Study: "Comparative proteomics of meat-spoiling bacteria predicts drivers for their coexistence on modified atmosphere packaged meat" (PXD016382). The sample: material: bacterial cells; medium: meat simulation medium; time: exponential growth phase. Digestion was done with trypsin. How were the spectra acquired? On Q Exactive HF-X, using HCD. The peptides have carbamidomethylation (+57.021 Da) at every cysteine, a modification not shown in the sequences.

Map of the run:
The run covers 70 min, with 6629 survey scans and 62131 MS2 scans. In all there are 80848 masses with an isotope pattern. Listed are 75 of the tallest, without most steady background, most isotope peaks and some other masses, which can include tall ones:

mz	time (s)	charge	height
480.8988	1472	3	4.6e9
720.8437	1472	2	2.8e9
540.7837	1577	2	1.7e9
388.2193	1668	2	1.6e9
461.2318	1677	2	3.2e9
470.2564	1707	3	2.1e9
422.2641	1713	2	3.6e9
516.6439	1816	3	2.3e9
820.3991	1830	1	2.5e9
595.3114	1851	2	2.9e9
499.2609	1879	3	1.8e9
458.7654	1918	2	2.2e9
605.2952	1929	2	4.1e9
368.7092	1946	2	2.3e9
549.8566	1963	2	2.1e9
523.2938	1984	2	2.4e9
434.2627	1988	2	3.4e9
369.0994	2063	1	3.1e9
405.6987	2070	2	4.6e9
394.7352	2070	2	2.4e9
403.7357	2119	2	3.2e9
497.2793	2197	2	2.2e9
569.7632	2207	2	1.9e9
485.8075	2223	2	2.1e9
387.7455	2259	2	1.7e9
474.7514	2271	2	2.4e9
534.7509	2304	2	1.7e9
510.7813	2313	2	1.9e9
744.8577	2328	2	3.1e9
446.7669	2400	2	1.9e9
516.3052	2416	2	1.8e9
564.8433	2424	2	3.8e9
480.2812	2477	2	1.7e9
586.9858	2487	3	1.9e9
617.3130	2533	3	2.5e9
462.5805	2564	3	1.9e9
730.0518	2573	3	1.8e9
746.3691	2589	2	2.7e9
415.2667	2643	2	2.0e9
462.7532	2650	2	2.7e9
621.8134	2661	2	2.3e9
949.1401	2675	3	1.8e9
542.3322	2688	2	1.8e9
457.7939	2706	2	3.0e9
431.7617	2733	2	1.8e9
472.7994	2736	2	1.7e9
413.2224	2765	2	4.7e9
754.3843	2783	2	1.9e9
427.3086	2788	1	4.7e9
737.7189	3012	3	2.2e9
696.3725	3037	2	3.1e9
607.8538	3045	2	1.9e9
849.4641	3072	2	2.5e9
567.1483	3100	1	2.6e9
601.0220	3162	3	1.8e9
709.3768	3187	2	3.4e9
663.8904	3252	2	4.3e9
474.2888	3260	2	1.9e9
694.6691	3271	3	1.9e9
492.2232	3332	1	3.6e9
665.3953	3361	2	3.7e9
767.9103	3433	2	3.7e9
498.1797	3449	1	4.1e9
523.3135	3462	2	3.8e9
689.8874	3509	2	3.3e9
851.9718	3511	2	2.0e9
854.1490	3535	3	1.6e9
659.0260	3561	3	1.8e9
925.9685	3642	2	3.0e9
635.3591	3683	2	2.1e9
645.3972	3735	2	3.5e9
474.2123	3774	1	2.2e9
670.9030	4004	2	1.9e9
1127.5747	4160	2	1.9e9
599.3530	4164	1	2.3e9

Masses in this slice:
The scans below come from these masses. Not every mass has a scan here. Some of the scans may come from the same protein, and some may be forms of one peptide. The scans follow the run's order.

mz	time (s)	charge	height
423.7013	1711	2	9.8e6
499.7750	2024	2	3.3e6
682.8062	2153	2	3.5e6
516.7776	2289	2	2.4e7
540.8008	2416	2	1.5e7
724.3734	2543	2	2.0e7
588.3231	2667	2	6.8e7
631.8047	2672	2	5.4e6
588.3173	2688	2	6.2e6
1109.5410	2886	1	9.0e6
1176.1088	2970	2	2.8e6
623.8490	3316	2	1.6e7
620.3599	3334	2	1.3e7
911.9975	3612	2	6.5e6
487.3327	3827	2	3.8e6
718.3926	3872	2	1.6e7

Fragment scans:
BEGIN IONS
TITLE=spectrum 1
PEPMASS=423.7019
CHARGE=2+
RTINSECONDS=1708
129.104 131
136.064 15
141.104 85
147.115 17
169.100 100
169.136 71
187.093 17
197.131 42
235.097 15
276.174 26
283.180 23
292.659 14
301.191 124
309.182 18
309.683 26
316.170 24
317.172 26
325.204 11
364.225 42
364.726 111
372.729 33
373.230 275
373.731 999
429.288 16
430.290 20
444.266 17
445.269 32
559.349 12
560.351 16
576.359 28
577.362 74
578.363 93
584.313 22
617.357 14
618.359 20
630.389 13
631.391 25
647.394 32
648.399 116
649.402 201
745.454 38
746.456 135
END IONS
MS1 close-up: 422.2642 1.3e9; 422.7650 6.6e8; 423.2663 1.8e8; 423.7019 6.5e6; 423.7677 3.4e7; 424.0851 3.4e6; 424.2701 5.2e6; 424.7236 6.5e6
Leading candidate: unassigned

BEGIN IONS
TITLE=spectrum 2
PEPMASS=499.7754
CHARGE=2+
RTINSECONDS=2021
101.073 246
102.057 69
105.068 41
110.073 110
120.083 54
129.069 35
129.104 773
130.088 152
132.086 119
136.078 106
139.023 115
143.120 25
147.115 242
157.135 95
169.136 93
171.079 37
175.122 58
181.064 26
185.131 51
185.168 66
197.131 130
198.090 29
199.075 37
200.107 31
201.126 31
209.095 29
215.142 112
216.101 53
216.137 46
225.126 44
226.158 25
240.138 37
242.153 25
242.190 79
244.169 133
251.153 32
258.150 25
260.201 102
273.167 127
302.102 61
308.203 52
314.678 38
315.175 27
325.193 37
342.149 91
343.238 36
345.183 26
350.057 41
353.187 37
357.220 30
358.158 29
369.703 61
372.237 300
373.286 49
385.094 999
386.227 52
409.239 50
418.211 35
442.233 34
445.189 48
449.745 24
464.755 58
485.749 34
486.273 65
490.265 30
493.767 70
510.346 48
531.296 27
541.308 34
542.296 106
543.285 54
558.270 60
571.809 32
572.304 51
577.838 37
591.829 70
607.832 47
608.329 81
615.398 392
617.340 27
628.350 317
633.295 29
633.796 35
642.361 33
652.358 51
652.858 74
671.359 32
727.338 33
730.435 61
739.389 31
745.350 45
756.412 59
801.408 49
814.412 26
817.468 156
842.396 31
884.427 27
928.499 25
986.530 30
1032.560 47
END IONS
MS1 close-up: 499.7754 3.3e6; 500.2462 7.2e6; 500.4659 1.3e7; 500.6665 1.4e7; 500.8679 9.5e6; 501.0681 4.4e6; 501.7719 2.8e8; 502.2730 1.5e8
Leading candidate: EIQPLNER - fairly confident, 90%
Protein: Carbonic anhydrase (RAK27_12085, A0AAW9K5C5)
Ions assigned: 101.073 (Imm-Q), 102.057 (a1), 175.122 (y1), 215.142 (a2), 225.126 (b2-H2O), 314.678 (y5++), 353.187 (b3-H2O), 369.703 (y6-H2O++), 418.211 (y3), 531.296 (y4), 628.350 (y5), 739.389 (y6-NH3), 756.412 (y6)

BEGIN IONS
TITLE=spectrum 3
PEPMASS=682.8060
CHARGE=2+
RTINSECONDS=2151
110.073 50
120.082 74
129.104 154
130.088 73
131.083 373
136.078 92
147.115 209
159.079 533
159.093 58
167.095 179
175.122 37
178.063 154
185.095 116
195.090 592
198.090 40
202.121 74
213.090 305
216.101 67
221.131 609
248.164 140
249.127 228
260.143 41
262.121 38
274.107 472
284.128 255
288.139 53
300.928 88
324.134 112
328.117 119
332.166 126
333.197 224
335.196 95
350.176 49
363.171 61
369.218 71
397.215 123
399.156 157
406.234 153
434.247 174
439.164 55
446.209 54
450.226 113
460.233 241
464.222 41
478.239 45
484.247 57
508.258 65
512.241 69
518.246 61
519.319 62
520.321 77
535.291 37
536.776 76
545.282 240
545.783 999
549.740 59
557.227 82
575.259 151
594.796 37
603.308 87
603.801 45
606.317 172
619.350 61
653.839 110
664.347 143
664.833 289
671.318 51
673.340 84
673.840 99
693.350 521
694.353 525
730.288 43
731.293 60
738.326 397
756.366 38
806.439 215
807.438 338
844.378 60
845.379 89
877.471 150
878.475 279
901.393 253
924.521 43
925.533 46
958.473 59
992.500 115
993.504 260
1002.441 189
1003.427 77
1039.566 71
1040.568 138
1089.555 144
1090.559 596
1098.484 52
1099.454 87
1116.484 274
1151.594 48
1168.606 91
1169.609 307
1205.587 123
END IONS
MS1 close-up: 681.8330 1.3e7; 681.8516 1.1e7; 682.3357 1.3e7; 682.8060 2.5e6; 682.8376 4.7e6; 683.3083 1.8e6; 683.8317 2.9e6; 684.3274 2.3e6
Leading candidate: TFNTYYDGNNR - confident, 99%
Protein: Carbonic anhydrase (RAK27_12085, A0AAW9K5C5)
Ions assigned: 120.082 (Imm-F), 136.078 (Imm-Y), 175.122 (y1), 221.131 (a2), 249.127 (b2), 363.171 (b3), 446.209 (b4-H2O), 460.233 (y4), 464.222 (b4), 549.740 (y9-H2O++), 575.259 (y5), 738.326 (y6), 901.393 (y7), 1002.441 (y8), 1098.484 (y9-H2O), 1099.454 (y9-NH3), 1116.484 (y9)
Probably mixed in: SADPDALSGVDSTK (2+, m/z 681.83): 147.115 (y1), 159.079 (b2), 248.164 (y2), 274.107 (b3), 335.196 (y3), 450.226 (y4), 557.227 (b6), 606.317 (y6), 693.350 (y7), 806.439 (y8), 877.471 (y9), 992.500 (y10), 1089.555 (y11)

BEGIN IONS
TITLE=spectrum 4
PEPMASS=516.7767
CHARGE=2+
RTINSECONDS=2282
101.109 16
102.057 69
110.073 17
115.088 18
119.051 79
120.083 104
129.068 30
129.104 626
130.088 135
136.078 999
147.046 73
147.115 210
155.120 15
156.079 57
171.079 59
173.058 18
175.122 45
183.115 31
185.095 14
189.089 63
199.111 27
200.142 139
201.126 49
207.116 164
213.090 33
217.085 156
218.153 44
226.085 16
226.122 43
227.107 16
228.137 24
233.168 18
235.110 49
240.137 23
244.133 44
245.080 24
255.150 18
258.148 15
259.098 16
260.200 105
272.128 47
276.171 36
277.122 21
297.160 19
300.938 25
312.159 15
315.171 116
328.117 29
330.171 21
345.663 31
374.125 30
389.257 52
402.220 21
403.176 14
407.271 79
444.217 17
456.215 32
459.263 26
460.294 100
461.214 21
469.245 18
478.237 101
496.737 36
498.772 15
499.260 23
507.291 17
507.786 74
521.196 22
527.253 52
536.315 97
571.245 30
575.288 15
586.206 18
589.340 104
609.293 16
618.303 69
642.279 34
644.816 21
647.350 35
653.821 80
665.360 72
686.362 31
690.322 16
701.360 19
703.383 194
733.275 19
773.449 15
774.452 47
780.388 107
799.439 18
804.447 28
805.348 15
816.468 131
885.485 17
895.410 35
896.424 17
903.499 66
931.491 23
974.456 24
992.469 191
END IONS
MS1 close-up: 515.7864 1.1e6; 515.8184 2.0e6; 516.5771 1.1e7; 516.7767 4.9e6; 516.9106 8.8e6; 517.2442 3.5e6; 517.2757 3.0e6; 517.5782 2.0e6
Leading candidate: TDLNEALTR - confident, 99%
Protein: DNA mismatch repair protein MutS (mutS, A0AAW9K4J7)
Ions assigned: 102.057 (Imm-E), 175.122 (y1), 189.089 (a2), 217.085 (b2), 276.171 (y2), 312.159 (b3-H2O), 330.171 (b3), 389.257 (y3), 444.217 (b4), 460.294 (y4), 589.340 (y5), 686.362 (y6-NH3), 703.383 (y6), 799.439 (y7-NH3), 816.468 (y7), 931.491 (y8)

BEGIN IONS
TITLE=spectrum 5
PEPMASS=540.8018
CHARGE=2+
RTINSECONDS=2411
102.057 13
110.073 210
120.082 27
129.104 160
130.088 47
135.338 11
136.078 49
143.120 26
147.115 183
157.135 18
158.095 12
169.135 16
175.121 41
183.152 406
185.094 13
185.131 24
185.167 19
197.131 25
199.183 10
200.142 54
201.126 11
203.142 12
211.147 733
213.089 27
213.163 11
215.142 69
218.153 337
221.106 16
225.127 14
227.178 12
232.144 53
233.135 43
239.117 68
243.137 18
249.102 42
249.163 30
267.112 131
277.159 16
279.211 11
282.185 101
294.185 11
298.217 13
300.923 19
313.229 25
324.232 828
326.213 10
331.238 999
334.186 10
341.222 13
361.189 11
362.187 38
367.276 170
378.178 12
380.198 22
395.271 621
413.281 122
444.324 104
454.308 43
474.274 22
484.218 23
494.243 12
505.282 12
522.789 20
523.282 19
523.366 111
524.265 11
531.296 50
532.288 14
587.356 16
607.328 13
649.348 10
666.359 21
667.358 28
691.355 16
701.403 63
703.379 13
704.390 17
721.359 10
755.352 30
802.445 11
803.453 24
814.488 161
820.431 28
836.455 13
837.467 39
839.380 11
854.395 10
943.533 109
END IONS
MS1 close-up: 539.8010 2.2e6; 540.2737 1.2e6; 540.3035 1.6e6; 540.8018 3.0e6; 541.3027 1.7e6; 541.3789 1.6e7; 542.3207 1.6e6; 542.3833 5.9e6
Leading candidate: HEINLLEGR - fairly confident, 90%
Protein: DNA mismatch repair protein MutS (mutS, A0AAW9K4J7)
Ions assigned: 102.057 (Imm-E), 110.073 (Imm-H), 158.095 (y1-NH3), 175.121 (y1), 232.144 (y2), 239.117 (a2), 249.102 (b2-H2O), 267.112 (b2), 294.185 (y5++), 361.189 (y3), 362.187 (b3-H2O), 380.198 (b3), 474.274 (y4), 494.243 (b4), 532.288 (precursor-NH3++), 587.356 (y5), 607.328 (b5), 701.403 (y6), 814.488 (y7), 943.533 (y8)

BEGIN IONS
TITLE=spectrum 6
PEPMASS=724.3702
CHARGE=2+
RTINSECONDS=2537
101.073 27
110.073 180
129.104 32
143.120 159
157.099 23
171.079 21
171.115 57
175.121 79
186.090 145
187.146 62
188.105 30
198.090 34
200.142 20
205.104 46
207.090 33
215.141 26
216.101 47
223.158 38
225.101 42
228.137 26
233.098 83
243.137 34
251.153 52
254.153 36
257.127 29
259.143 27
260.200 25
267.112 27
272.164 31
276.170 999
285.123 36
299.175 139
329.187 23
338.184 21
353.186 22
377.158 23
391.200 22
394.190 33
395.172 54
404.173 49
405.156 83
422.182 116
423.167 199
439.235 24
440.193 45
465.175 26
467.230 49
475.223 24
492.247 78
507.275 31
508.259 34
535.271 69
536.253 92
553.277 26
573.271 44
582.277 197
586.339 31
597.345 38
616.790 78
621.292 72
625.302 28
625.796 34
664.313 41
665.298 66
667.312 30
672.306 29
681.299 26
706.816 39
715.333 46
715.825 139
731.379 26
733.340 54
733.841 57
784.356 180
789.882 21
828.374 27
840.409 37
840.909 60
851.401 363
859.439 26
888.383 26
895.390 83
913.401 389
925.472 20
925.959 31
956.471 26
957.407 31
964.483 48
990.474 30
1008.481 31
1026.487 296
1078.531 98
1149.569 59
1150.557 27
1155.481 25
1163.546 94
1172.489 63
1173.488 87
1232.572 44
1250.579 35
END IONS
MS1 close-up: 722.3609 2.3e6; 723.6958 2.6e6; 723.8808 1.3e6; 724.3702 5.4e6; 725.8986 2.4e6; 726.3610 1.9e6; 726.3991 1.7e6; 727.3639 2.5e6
Leading candidate: ANLANLPEGTYER - confident, 99%
Protein: DNA mismatch repair protein MutS (mutS, A0AAW9K4J7)
Ions assigned: 175.121 (y1), 186.090 (b2), 299.175 (b3), 353.186 (b4-NH3), 467.230 (y3), 597.345 (b6), 625.302 (y5), 851.401 (y7), 964.483 (y8), 1078.531 (y9), 1149.569 (y10)

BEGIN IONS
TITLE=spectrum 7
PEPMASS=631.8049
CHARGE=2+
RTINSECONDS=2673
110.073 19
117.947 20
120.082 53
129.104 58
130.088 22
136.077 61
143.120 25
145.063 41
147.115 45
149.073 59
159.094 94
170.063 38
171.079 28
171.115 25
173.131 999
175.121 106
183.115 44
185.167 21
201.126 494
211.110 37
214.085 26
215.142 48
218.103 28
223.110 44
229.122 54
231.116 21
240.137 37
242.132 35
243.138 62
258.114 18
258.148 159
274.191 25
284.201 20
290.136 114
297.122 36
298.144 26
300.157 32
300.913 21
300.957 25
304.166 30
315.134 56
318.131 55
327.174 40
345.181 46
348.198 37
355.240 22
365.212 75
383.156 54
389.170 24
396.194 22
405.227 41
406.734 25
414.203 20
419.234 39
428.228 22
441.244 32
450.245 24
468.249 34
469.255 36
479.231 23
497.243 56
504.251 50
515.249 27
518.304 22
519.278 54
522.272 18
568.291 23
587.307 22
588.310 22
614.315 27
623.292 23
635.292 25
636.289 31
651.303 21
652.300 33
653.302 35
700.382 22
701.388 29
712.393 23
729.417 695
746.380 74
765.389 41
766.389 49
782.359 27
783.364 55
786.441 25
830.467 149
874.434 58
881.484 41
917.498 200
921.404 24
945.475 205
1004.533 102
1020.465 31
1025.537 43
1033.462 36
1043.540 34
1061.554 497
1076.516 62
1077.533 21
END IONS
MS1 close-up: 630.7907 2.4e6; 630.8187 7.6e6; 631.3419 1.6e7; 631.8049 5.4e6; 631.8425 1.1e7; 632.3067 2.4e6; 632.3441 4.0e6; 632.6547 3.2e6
Leading candidate: WMAQLEAEER - fairly confident, 90%
Protein: DNA mismatch repair protein MutS (mutS, A0AAW9K4J7)
Ions assigned: 159.094 (Imm-W), 175.121 (y1), 290.136 (a2), 304.166 (y2), 318.131 (b2), 389.170 (b3), 504.251 (y4), 623.292 (precursor-NH3++), 746.380 (y6), 874.434 (y7), 945.475 (y8), 1076.516 (y9)
Probably mixed in: SLGSSTPINMVR (2+, m/z 631.34): 201.126 (b2), 258.148 (b3), 274.191 (y2), 345.181 (b4), 519.278 (y4), 729.417 (y6), 830.467 (y7), 917.498 (y8), 1004.533 (y9), 1061.554 (y10)

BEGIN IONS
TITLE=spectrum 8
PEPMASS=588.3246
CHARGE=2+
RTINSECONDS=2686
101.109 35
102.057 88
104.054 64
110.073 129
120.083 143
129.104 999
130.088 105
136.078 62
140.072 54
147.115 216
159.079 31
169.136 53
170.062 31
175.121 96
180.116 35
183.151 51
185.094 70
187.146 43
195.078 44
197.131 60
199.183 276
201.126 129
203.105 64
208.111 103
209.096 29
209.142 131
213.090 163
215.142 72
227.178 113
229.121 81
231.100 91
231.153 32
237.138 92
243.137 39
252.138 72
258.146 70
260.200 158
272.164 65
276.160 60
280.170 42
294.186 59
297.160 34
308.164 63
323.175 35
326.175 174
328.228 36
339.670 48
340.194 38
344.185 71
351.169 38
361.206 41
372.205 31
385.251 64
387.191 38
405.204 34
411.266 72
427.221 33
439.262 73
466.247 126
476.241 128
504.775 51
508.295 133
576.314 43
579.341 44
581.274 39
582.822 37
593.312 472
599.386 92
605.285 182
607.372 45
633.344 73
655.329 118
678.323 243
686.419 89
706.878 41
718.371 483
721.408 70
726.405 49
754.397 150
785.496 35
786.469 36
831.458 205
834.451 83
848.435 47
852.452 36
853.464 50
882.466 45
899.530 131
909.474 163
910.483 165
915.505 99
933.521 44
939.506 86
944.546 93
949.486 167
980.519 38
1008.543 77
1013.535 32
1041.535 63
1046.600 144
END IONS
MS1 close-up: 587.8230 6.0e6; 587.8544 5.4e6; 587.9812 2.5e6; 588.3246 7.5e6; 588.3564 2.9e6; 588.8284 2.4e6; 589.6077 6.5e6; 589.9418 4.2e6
Leading candidate: ETLILEAEEK isolated at M+1 - confident, 99%
Protein: DNA mismatch repair protein MutS (mutS, A0AAW9K4J7)
Ions assigned: 101.109 (Imm-K), 102.057 (a1), 129.104 (y1-H2O), 130.088 (y1-NH3), 147.115 (y1), 203.105 (a2), 213.090 (b2-H2O), 231.100 (b2), 258.146 (y2-H2O), 276.160 (y2), 326.175 (b3-H2O), 328.228 (TLI internal), 344.185 (b3), 387.191 (y3-H2O), 405.204 (y3), 439.262 (b4-H2O), 476.241 (y4), 605.285 (y5), 718.371 (y6), 831.458 (y7), 944.546 (y8)

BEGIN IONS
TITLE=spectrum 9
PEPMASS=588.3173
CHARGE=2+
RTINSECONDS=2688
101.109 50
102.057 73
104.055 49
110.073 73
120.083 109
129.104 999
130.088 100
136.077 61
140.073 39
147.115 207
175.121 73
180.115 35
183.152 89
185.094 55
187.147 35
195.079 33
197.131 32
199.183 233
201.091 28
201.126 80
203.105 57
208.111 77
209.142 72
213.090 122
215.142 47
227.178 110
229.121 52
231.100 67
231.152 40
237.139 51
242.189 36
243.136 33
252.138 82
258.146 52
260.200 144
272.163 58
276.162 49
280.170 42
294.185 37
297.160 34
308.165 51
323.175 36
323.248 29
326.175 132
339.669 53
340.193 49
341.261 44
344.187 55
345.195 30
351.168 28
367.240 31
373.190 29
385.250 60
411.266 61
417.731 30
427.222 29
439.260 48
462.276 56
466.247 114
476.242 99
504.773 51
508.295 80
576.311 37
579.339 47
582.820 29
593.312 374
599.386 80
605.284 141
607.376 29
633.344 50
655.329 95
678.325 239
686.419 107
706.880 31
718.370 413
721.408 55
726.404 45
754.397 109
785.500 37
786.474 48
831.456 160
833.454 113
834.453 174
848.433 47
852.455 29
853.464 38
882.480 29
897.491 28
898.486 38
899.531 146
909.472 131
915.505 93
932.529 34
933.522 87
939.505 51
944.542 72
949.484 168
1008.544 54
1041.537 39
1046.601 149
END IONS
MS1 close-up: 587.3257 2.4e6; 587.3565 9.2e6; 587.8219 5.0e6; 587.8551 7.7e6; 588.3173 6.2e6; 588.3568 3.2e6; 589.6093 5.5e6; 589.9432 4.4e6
Leading candidate: ETLILEAEEK isolated at M+1 - fairly confident, 90%
Protein: DNA mismatch repair protein MutS (mutS, A0AAW9K4J7)
Ions assigned: 101.109 (Imm-K), 102.057 (a1), 129.104 (y1-H2O), 130.088 (y1-NH3), 147.115 (y1), 203.105 (a2), 213.090 (b2-H2O), 231.100 (b2), 258.146 (y2-H2O), 276.162 (y2), 326.175 (b3-H2O), 344.187 (b3), 439.260 (b4-H2O), 476.242 (y4), 605.284 (y5), 718.370 (y6), 831.456 (y7), 944.542 (y8)

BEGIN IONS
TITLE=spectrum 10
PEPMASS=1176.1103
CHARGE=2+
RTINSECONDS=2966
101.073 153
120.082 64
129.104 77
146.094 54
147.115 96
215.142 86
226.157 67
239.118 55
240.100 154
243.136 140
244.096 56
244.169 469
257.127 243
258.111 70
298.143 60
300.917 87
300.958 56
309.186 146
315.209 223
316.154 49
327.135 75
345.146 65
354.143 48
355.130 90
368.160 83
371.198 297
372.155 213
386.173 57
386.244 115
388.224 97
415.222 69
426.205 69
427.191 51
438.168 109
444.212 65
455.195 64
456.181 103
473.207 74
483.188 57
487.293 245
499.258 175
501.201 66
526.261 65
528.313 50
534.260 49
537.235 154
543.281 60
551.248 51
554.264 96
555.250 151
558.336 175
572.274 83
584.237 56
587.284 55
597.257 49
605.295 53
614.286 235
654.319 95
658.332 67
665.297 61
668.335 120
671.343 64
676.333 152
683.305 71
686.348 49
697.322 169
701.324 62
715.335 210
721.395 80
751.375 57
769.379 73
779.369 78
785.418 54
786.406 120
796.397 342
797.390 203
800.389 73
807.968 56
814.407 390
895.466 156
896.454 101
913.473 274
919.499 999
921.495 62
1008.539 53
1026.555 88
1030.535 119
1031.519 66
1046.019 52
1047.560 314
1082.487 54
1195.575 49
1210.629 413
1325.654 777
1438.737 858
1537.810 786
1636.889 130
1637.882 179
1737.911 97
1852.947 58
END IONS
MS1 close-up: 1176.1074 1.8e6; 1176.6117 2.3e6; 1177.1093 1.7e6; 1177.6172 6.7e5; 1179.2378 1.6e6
Leading candidate: LEQQDTVVLDYQPTYATAAPK - confident, 99%
Protein: DNA mismatch repair protein MutS (mutS, A0AAW9K4J7)
Ions assigned: 101.073 (Imm-Q), 129.104 (y1-H2O), 147.115 (y1), 215.142 (a2), 226.157 (y2-H2O), 240.100 (EQ-H2O internal), 243.136 (b2), 244.096 (QD internal), 244.169 (y2), 257.127 (QQ internal), 258.111 (EQ internal), 298.143 (DTV-H2O internal), 315.209 (y3), 316.154 (DTV internal), 327.135 (QDT-H2O internal), 345.146 (QDT internal), 368.160 (EQQ-H2O internal), 371.198 (b3), 372.155 (QQD internal), 386.173 (EQQ internal), 386.244 (y4), 415.222 (DTVV internal), 444.212 (QDTV internal), 473.207 (QQDT internal), 487.293 (y5), 499.258 (b4), 501.201 (EQQD internal), 534.260 (PTYAT internal), 558.336 (y6), 597.257 (b5-NH3), 614.286 (b5), 654.319 (y12-H2O++), 697.322 (b6-H2O), 715.335 (b6), 721.395 (y7), 786.406 (a7), 796.397 (b7-H2O), 814.407 (b7), 895.466 (b8-H2O), 896.454 (b8-NH3), 913.473 (b8), 919.499 (y9), 1008.539 (b9-H2O), 1026.555 (b9), 1030.535 (y10-NH3), 1047.560 (y10), 1210.629 (y11), 1325.654 (y12), 1438.737 (y13), 1537.810 (y14), 1636.889 (y15), 1637.882 (y15 isotope), 1737.911 (y16), 1852.947 (y17)

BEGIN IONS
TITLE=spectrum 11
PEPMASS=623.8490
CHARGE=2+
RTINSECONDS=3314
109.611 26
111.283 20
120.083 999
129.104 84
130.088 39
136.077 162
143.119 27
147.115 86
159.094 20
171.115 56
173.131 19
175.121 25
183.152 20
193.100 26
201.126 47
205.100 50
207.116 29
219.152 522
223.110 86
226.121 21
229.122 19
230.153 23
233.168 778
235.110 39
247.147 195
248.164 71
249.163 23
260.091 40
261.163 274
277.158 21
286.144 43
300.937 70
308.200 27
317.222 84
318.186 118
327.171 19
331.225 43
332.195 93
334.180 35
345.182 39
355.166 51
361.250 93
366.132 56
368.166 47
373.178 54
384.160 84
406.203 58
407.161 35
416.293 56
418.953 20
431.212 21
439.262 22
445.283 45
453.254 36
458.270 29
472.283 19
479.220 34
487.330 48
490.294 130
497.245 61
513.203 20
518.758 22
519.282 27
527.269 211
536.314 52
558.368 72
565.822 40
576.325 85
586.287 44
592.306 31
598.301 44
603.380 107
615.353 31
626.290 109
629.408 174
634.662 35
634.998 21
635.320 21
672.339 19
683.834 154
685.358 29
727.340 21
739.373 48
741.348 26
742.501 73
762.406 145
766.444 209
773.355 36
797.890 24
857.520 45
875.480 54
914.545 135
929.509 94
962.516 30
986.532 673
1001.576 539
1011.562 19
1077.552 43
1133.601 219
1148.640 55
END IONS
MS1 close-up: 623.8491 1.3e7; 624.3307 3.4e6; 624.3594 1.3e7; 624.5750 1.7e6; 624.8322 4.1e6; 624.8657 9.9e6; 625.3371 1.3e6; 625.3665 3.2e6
Leading candidate: IFGYYIEITK - confident, 99%
Protein: DNA mismatch repair protein MutS (mutS, A0AAW9K4J7)
Ions assigned: 120.083 (Imm-F), 129.104 (y1-H2O), 130.088 (y1-NH3), 136.077 (Imm-Y), 147.115 (y1), 205.100 (FG internal), 230.153 (y2-H2O), 233.168 (a2), 248.164 (y2), 249.163 (YI-CO internal), 261.163 (b2), 277.158 (YI internal), 318.186 (b3), 361.250 (y3), 368.166 (FGY internal), 384.160 (GYY internal), 406.203 (YIE internal), 472.283 (y4-H2O), 490.294 (y4), 497.245 (GYYI internal), 603.380 (y5), 766.444 (y6), 929.509 (y7), 986.532 (y8), 1133.601 (y9)
Probably mixed in: VFSGDIAAAVGLK (2+, m/z 624.36): 247.147 (b2), 317.222 (y3), 334.180 (b3), 416.293 (y4), 487.330 (y5), 558.368 (y6), 629.408 (y7), 857.520 (y9), 914.545 (y10), 1001.576 (y11), 1148.640 (y12)

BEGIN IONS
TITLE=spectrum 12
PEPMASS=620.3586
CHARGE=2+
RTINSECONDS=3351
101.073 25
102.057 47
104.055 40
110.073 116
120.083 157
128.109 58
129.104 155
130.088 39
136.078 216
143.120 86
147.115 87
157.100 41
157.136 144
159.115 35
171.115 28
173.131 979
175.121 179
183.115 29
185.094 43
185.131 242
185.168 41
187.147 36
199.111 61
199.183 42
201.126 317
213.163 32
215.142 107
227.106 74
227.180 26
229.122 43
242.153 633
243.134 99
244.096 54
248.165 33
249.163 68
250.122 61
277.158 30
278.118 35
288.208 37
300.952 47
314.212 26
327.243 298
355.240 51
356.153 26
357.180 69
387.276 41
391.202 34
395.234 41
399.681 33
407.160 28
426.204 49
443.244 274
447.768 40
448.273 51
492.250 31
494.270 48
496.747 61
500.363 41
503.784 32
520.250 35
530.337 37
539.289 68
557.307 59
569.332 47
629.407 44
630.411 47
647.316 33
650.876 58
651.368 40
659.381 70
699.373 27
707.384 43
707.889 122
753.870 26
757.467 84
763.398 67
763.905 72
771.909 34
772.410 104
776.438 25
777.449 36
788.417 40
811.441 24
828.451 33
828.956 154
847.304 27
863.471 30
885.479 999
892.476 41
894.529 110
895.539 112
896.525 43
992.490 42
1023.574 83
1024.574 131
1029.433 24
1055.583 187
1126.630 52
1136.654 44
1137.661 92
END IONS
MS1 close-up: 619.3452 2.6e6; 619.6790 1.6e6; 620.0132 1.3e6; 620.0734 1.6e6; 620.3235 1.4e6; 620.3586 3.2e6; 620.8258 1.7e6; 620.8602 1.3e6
Leading candidate: LAGLPEELLER - confident, 99%
Protein: DNA mismatch repair protein MutS (mutS, A0AAW9K4J7)
Ions assigned: 102.057 (Imm-E), 157.136 (a2), 175.121 (y1), 185.131 (b2), 242.153 (b3), 327.243 (a4), 355.240 (b4), 356.153 (PEE internal), 443.244 (y7++), 530.337 (y4), 659.381 (y5), 885.479 (y7), 1055.583 (y9), 1126.630 (y10)
Probably mixed in: SILENYLEHQEIVIR (3+, m/z 619.34): 201.126 (b2), 288.208 (y2), 314.212 (b3), 387.276 (y3), 500.363 (y4), 629.407 (y5), 757.467 (y6), 894.529 (y7), 1023.574 (y8), 1136.654 (y9)

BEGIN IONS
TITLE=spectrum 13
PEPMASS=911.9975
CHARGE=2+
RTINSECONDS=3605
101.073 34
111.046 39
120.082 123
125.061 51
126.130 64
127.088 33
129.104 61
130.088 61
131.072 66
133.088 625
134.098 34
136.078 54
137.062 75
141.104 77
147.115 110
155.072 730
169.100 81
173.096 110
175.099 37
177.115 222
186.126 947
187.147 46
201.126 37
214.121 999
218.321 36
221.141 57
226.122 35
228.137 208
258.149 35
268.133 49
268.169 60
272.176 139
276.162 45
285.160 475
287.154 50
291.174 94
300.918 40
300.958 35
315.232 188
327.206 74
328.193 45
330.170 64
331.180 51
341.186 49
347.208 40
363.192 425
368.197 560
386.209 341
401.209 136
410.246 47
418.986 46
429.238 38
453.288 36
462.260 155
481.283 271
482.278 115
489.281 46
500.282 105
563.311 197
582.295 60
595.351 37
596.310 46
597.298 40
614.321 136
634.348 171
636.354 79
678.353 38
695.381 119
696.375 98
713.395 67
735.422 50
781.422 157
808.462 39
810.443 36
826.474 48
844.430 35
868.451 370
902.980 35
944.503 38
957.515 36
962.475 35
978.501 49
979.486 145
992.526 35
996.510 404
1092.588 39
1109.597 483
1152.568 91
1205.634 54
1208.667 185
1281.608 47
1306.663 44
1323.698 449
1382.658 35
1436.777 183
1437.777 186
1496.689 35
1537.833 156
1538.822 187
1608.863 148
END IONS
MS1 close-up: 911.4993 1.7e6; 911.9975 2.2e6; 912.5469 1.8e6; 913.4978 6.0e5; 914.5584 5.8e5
Leading candidate: NVATIDVLQSFATVSEK isolated at M+1 - confident, 99%
Protein: DNA mismatch repair protein MutS (mutS, A0AAW9K4J7)
Ions assigned: 101.073 (Imm-Q), 120.082 (Imm-F), 129.104 (y1-H2O), 130.088 (y1-NH3), 147.115 (y1), 173.096 (AT internal), 186.126 (a2), 201.126 (TV internal), 214.121 (b2), 258.149 (y2-H2O), 268.133 (b3-NH3), 276.162 (y2), 285.160 (b3), 328.193 (IDV internal), 330.170 (TID internal), 363.192 (y3), 368.197 (b4-H2O), 386.209 (b4), 401.209 (ATID internal), 429.238 (TIDV internal), 462.260 (y4), 481.283 (b5-H2O), 563.311 (y5), 596.310 (b6-H2O), 597.298 (b6-NH3), 614.321 (b6), 634.348 (y6), 695.381 (b7-H2O), 713.395 (b7), 781.422 (y7), 808.462 (b8-H2O), 826.474 (b8), 868.451 (y8), 902.980 (precursor-NH3++), 978.501 (y9-H2O), 979.486 (y9-NH3), 996.510 (y9), 1109.597 (y10), 1208.667 (y11), 1306.663 (y12-NH3), 1323.698 (y12), 1436.777 (y13), 1437.777 (y13 isotope), 1537.833 (y14), 1608.863 (y15)

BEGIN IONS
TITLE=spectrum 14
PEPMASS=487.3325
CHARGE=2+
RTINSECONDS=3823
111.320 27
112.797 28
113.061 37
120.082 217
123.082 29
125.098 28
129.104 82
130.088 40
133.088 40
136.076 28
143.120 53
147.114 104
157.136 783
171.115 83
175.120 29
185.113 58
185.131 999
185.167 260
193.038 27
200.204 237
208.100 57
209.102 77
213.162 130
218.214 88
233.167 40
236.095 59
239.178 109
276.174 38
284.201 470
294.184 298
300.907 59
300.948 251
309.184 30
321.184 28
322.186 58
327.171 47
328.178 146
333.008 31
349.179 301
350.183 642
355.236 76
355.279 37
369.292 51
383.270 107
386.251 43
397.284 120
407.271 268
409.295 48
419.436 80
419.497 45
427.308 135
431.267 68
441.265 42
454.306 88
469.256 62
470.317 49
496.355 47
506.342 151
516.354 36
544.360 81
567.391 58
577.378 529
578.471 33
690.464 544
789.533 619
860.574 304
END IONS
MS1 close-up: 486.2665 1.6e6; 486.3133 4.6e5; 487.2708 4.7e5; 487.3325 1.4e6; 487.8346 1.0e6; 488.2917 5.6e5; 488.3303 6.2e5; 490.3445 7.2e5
Leading candidate: LAVLAVLFK - confident, 99%
Protein: Carbonic anhydrase (RAK27_12085, A0AAW9K5C5)
Ions assigned: 120.082 (Imm-F), 129.104 (y1-H2O), 130.088 (y1-NH3), 143.120 (AV-CO internal), 147.114 (y1), 157.136 (a2), 171.115 (AV internal), 185.131 (b2), 185.167 (VL-CO internal), 213.162 (VL internal), 276.174 (y2-H2O), 284.201 (b3), 294.184 (y2), 355.236 (AVLA internal), 369.292 (a4), 383.270 (VLAV internal), 397.284 (b4), 407.271 (y3), 506.342 (y4), 567.391 (b6), 577.378 (y5), 690.464 (y6), 789.533 (y7), 860.574 (y8)

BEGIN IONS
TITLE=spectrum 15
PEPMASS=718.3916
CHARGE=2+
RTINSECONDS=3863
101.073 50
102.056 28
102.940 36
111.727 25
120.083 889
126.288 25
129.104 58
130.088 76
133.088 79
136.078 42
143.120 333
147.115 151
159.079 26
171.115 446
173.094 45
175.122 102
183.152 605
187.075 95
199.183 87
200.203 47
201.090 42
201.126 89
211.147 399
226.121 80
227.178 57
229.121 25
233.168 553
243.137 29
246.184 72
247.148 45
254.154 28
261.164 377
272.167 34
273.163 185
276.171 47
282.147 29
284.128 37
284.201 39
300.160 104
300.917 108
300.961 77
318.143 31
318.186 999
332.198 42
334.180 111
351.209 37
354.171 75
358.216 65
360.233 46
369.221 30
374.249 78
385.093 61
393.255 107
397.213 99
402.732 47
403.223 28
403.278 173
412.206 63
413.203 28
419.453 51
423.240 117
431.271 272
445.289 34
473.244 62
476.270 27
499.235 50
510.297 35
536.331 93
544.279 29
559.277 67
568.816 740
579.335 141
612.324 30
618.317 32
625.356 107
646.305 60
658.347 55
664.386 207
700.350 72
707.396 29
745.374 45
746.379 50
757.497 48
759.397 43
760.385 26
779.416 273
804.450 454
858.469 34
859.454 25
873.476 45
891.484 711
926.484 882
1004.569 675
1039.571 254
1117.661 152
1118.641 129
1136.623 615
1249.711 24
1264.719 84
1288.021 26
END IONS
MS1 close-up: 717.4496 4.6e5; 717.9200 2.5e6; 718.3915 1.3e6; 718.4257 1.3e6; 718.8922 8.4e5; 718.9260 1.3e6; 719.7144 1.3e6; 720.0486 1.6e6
Leading candidate: ADLPIFDQIFTR - confident, 99%
Protein: DNA mismatch repair protein MutS (mutS, A0AAW9K4J7)
Ions assigned: 101.073 (Imm-Q), 120.083 (Imm-F), 159.079 (a2), 175.122 (y1), 187.075 (b2), 272.167 (a3), 276.171 (y2), 282.147 (b3-H2O), 300.160 (b3), 358.216 (PIF internal), 369.221 (a4), 397.213 (b4), 423.240 (y3), 473.244 (PIFD internal), 510.297 (b5), 536.331 (y4), 568.816 (y9++), 625.356 (y10++), 664.386 (y5), 779.416 (y6), 926.484 (y7), 1039.571 (y8), 1136.623 (y9), 1249.711 (y10)
Probably mixed in: AVFIISPQWFVK (2+, m/z 717.92): 147.115 (y1), 171.115 (b2), 246.184 (y2), 318.186 (b3), 393.255 (y3), 431.271 (b4), 579.335 (y4), 707.396 (y5), 804.450 (y6), 891.484 (y7), 1004.569 (y8), 1117.661 (y9), 1264.719 (y10)

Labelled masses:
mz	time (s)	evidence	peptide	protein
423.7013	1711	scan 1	unassigned	-
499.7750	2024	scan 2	EIQPLNER	Carbonic anhydrase (A0AAW9K5C5)
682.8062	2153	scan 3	TFNTYYDGNNR	Carbonic anhydrase (A0AAW9K5C5)
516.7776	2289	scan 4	TDLNEALTR	mutS
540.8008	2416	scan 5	HEINLLEGR	mutS
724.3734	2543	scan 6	ANLANLPEGTYER	mutS
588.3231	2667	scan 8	ETLILEAEEK isolated at M+1	mutS
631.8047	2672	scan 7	WMAQLEAEER	mutS
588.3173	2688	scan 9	ETLILEAEEK isolated at M+1	mutS
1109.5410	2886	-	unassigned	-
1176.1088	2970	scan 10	LEQQDTVVLDYQPTYATAAPK	mutS
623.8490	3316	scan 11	IFGYYIEITK	mutS
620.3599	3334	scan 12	LAGLPEELLER	mutS
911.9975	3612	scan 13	NVATIDVLQSFATVSEK isolated at M+1	mutS
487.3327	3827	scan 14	LAVLAVLFK	Carbonic anhydrase (A0AAW9K5C5)
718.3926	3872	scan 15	ADLPIFDQIFTR	mutS

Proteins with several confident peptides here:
- Scans 2, 3 and 14: 3 peptides of Carbonic anhydrase (RAK27_12085, A0AAW9K5C5). These scans cover residues 148-156 and 229-247 of its 255 residues.
- Scans 4, 5, 6, 7, 8, 9, 10, 11, 12, 13 and 15: 10 peptides of DNA mismatch repair protein MutS (mutS, A0AAW9K4J7). These scans cover residues 329-337, 439-448, 463-485, 504-513, 542-558, 571-579, 641-652, 774-784 and 792-812 of its 873 residues.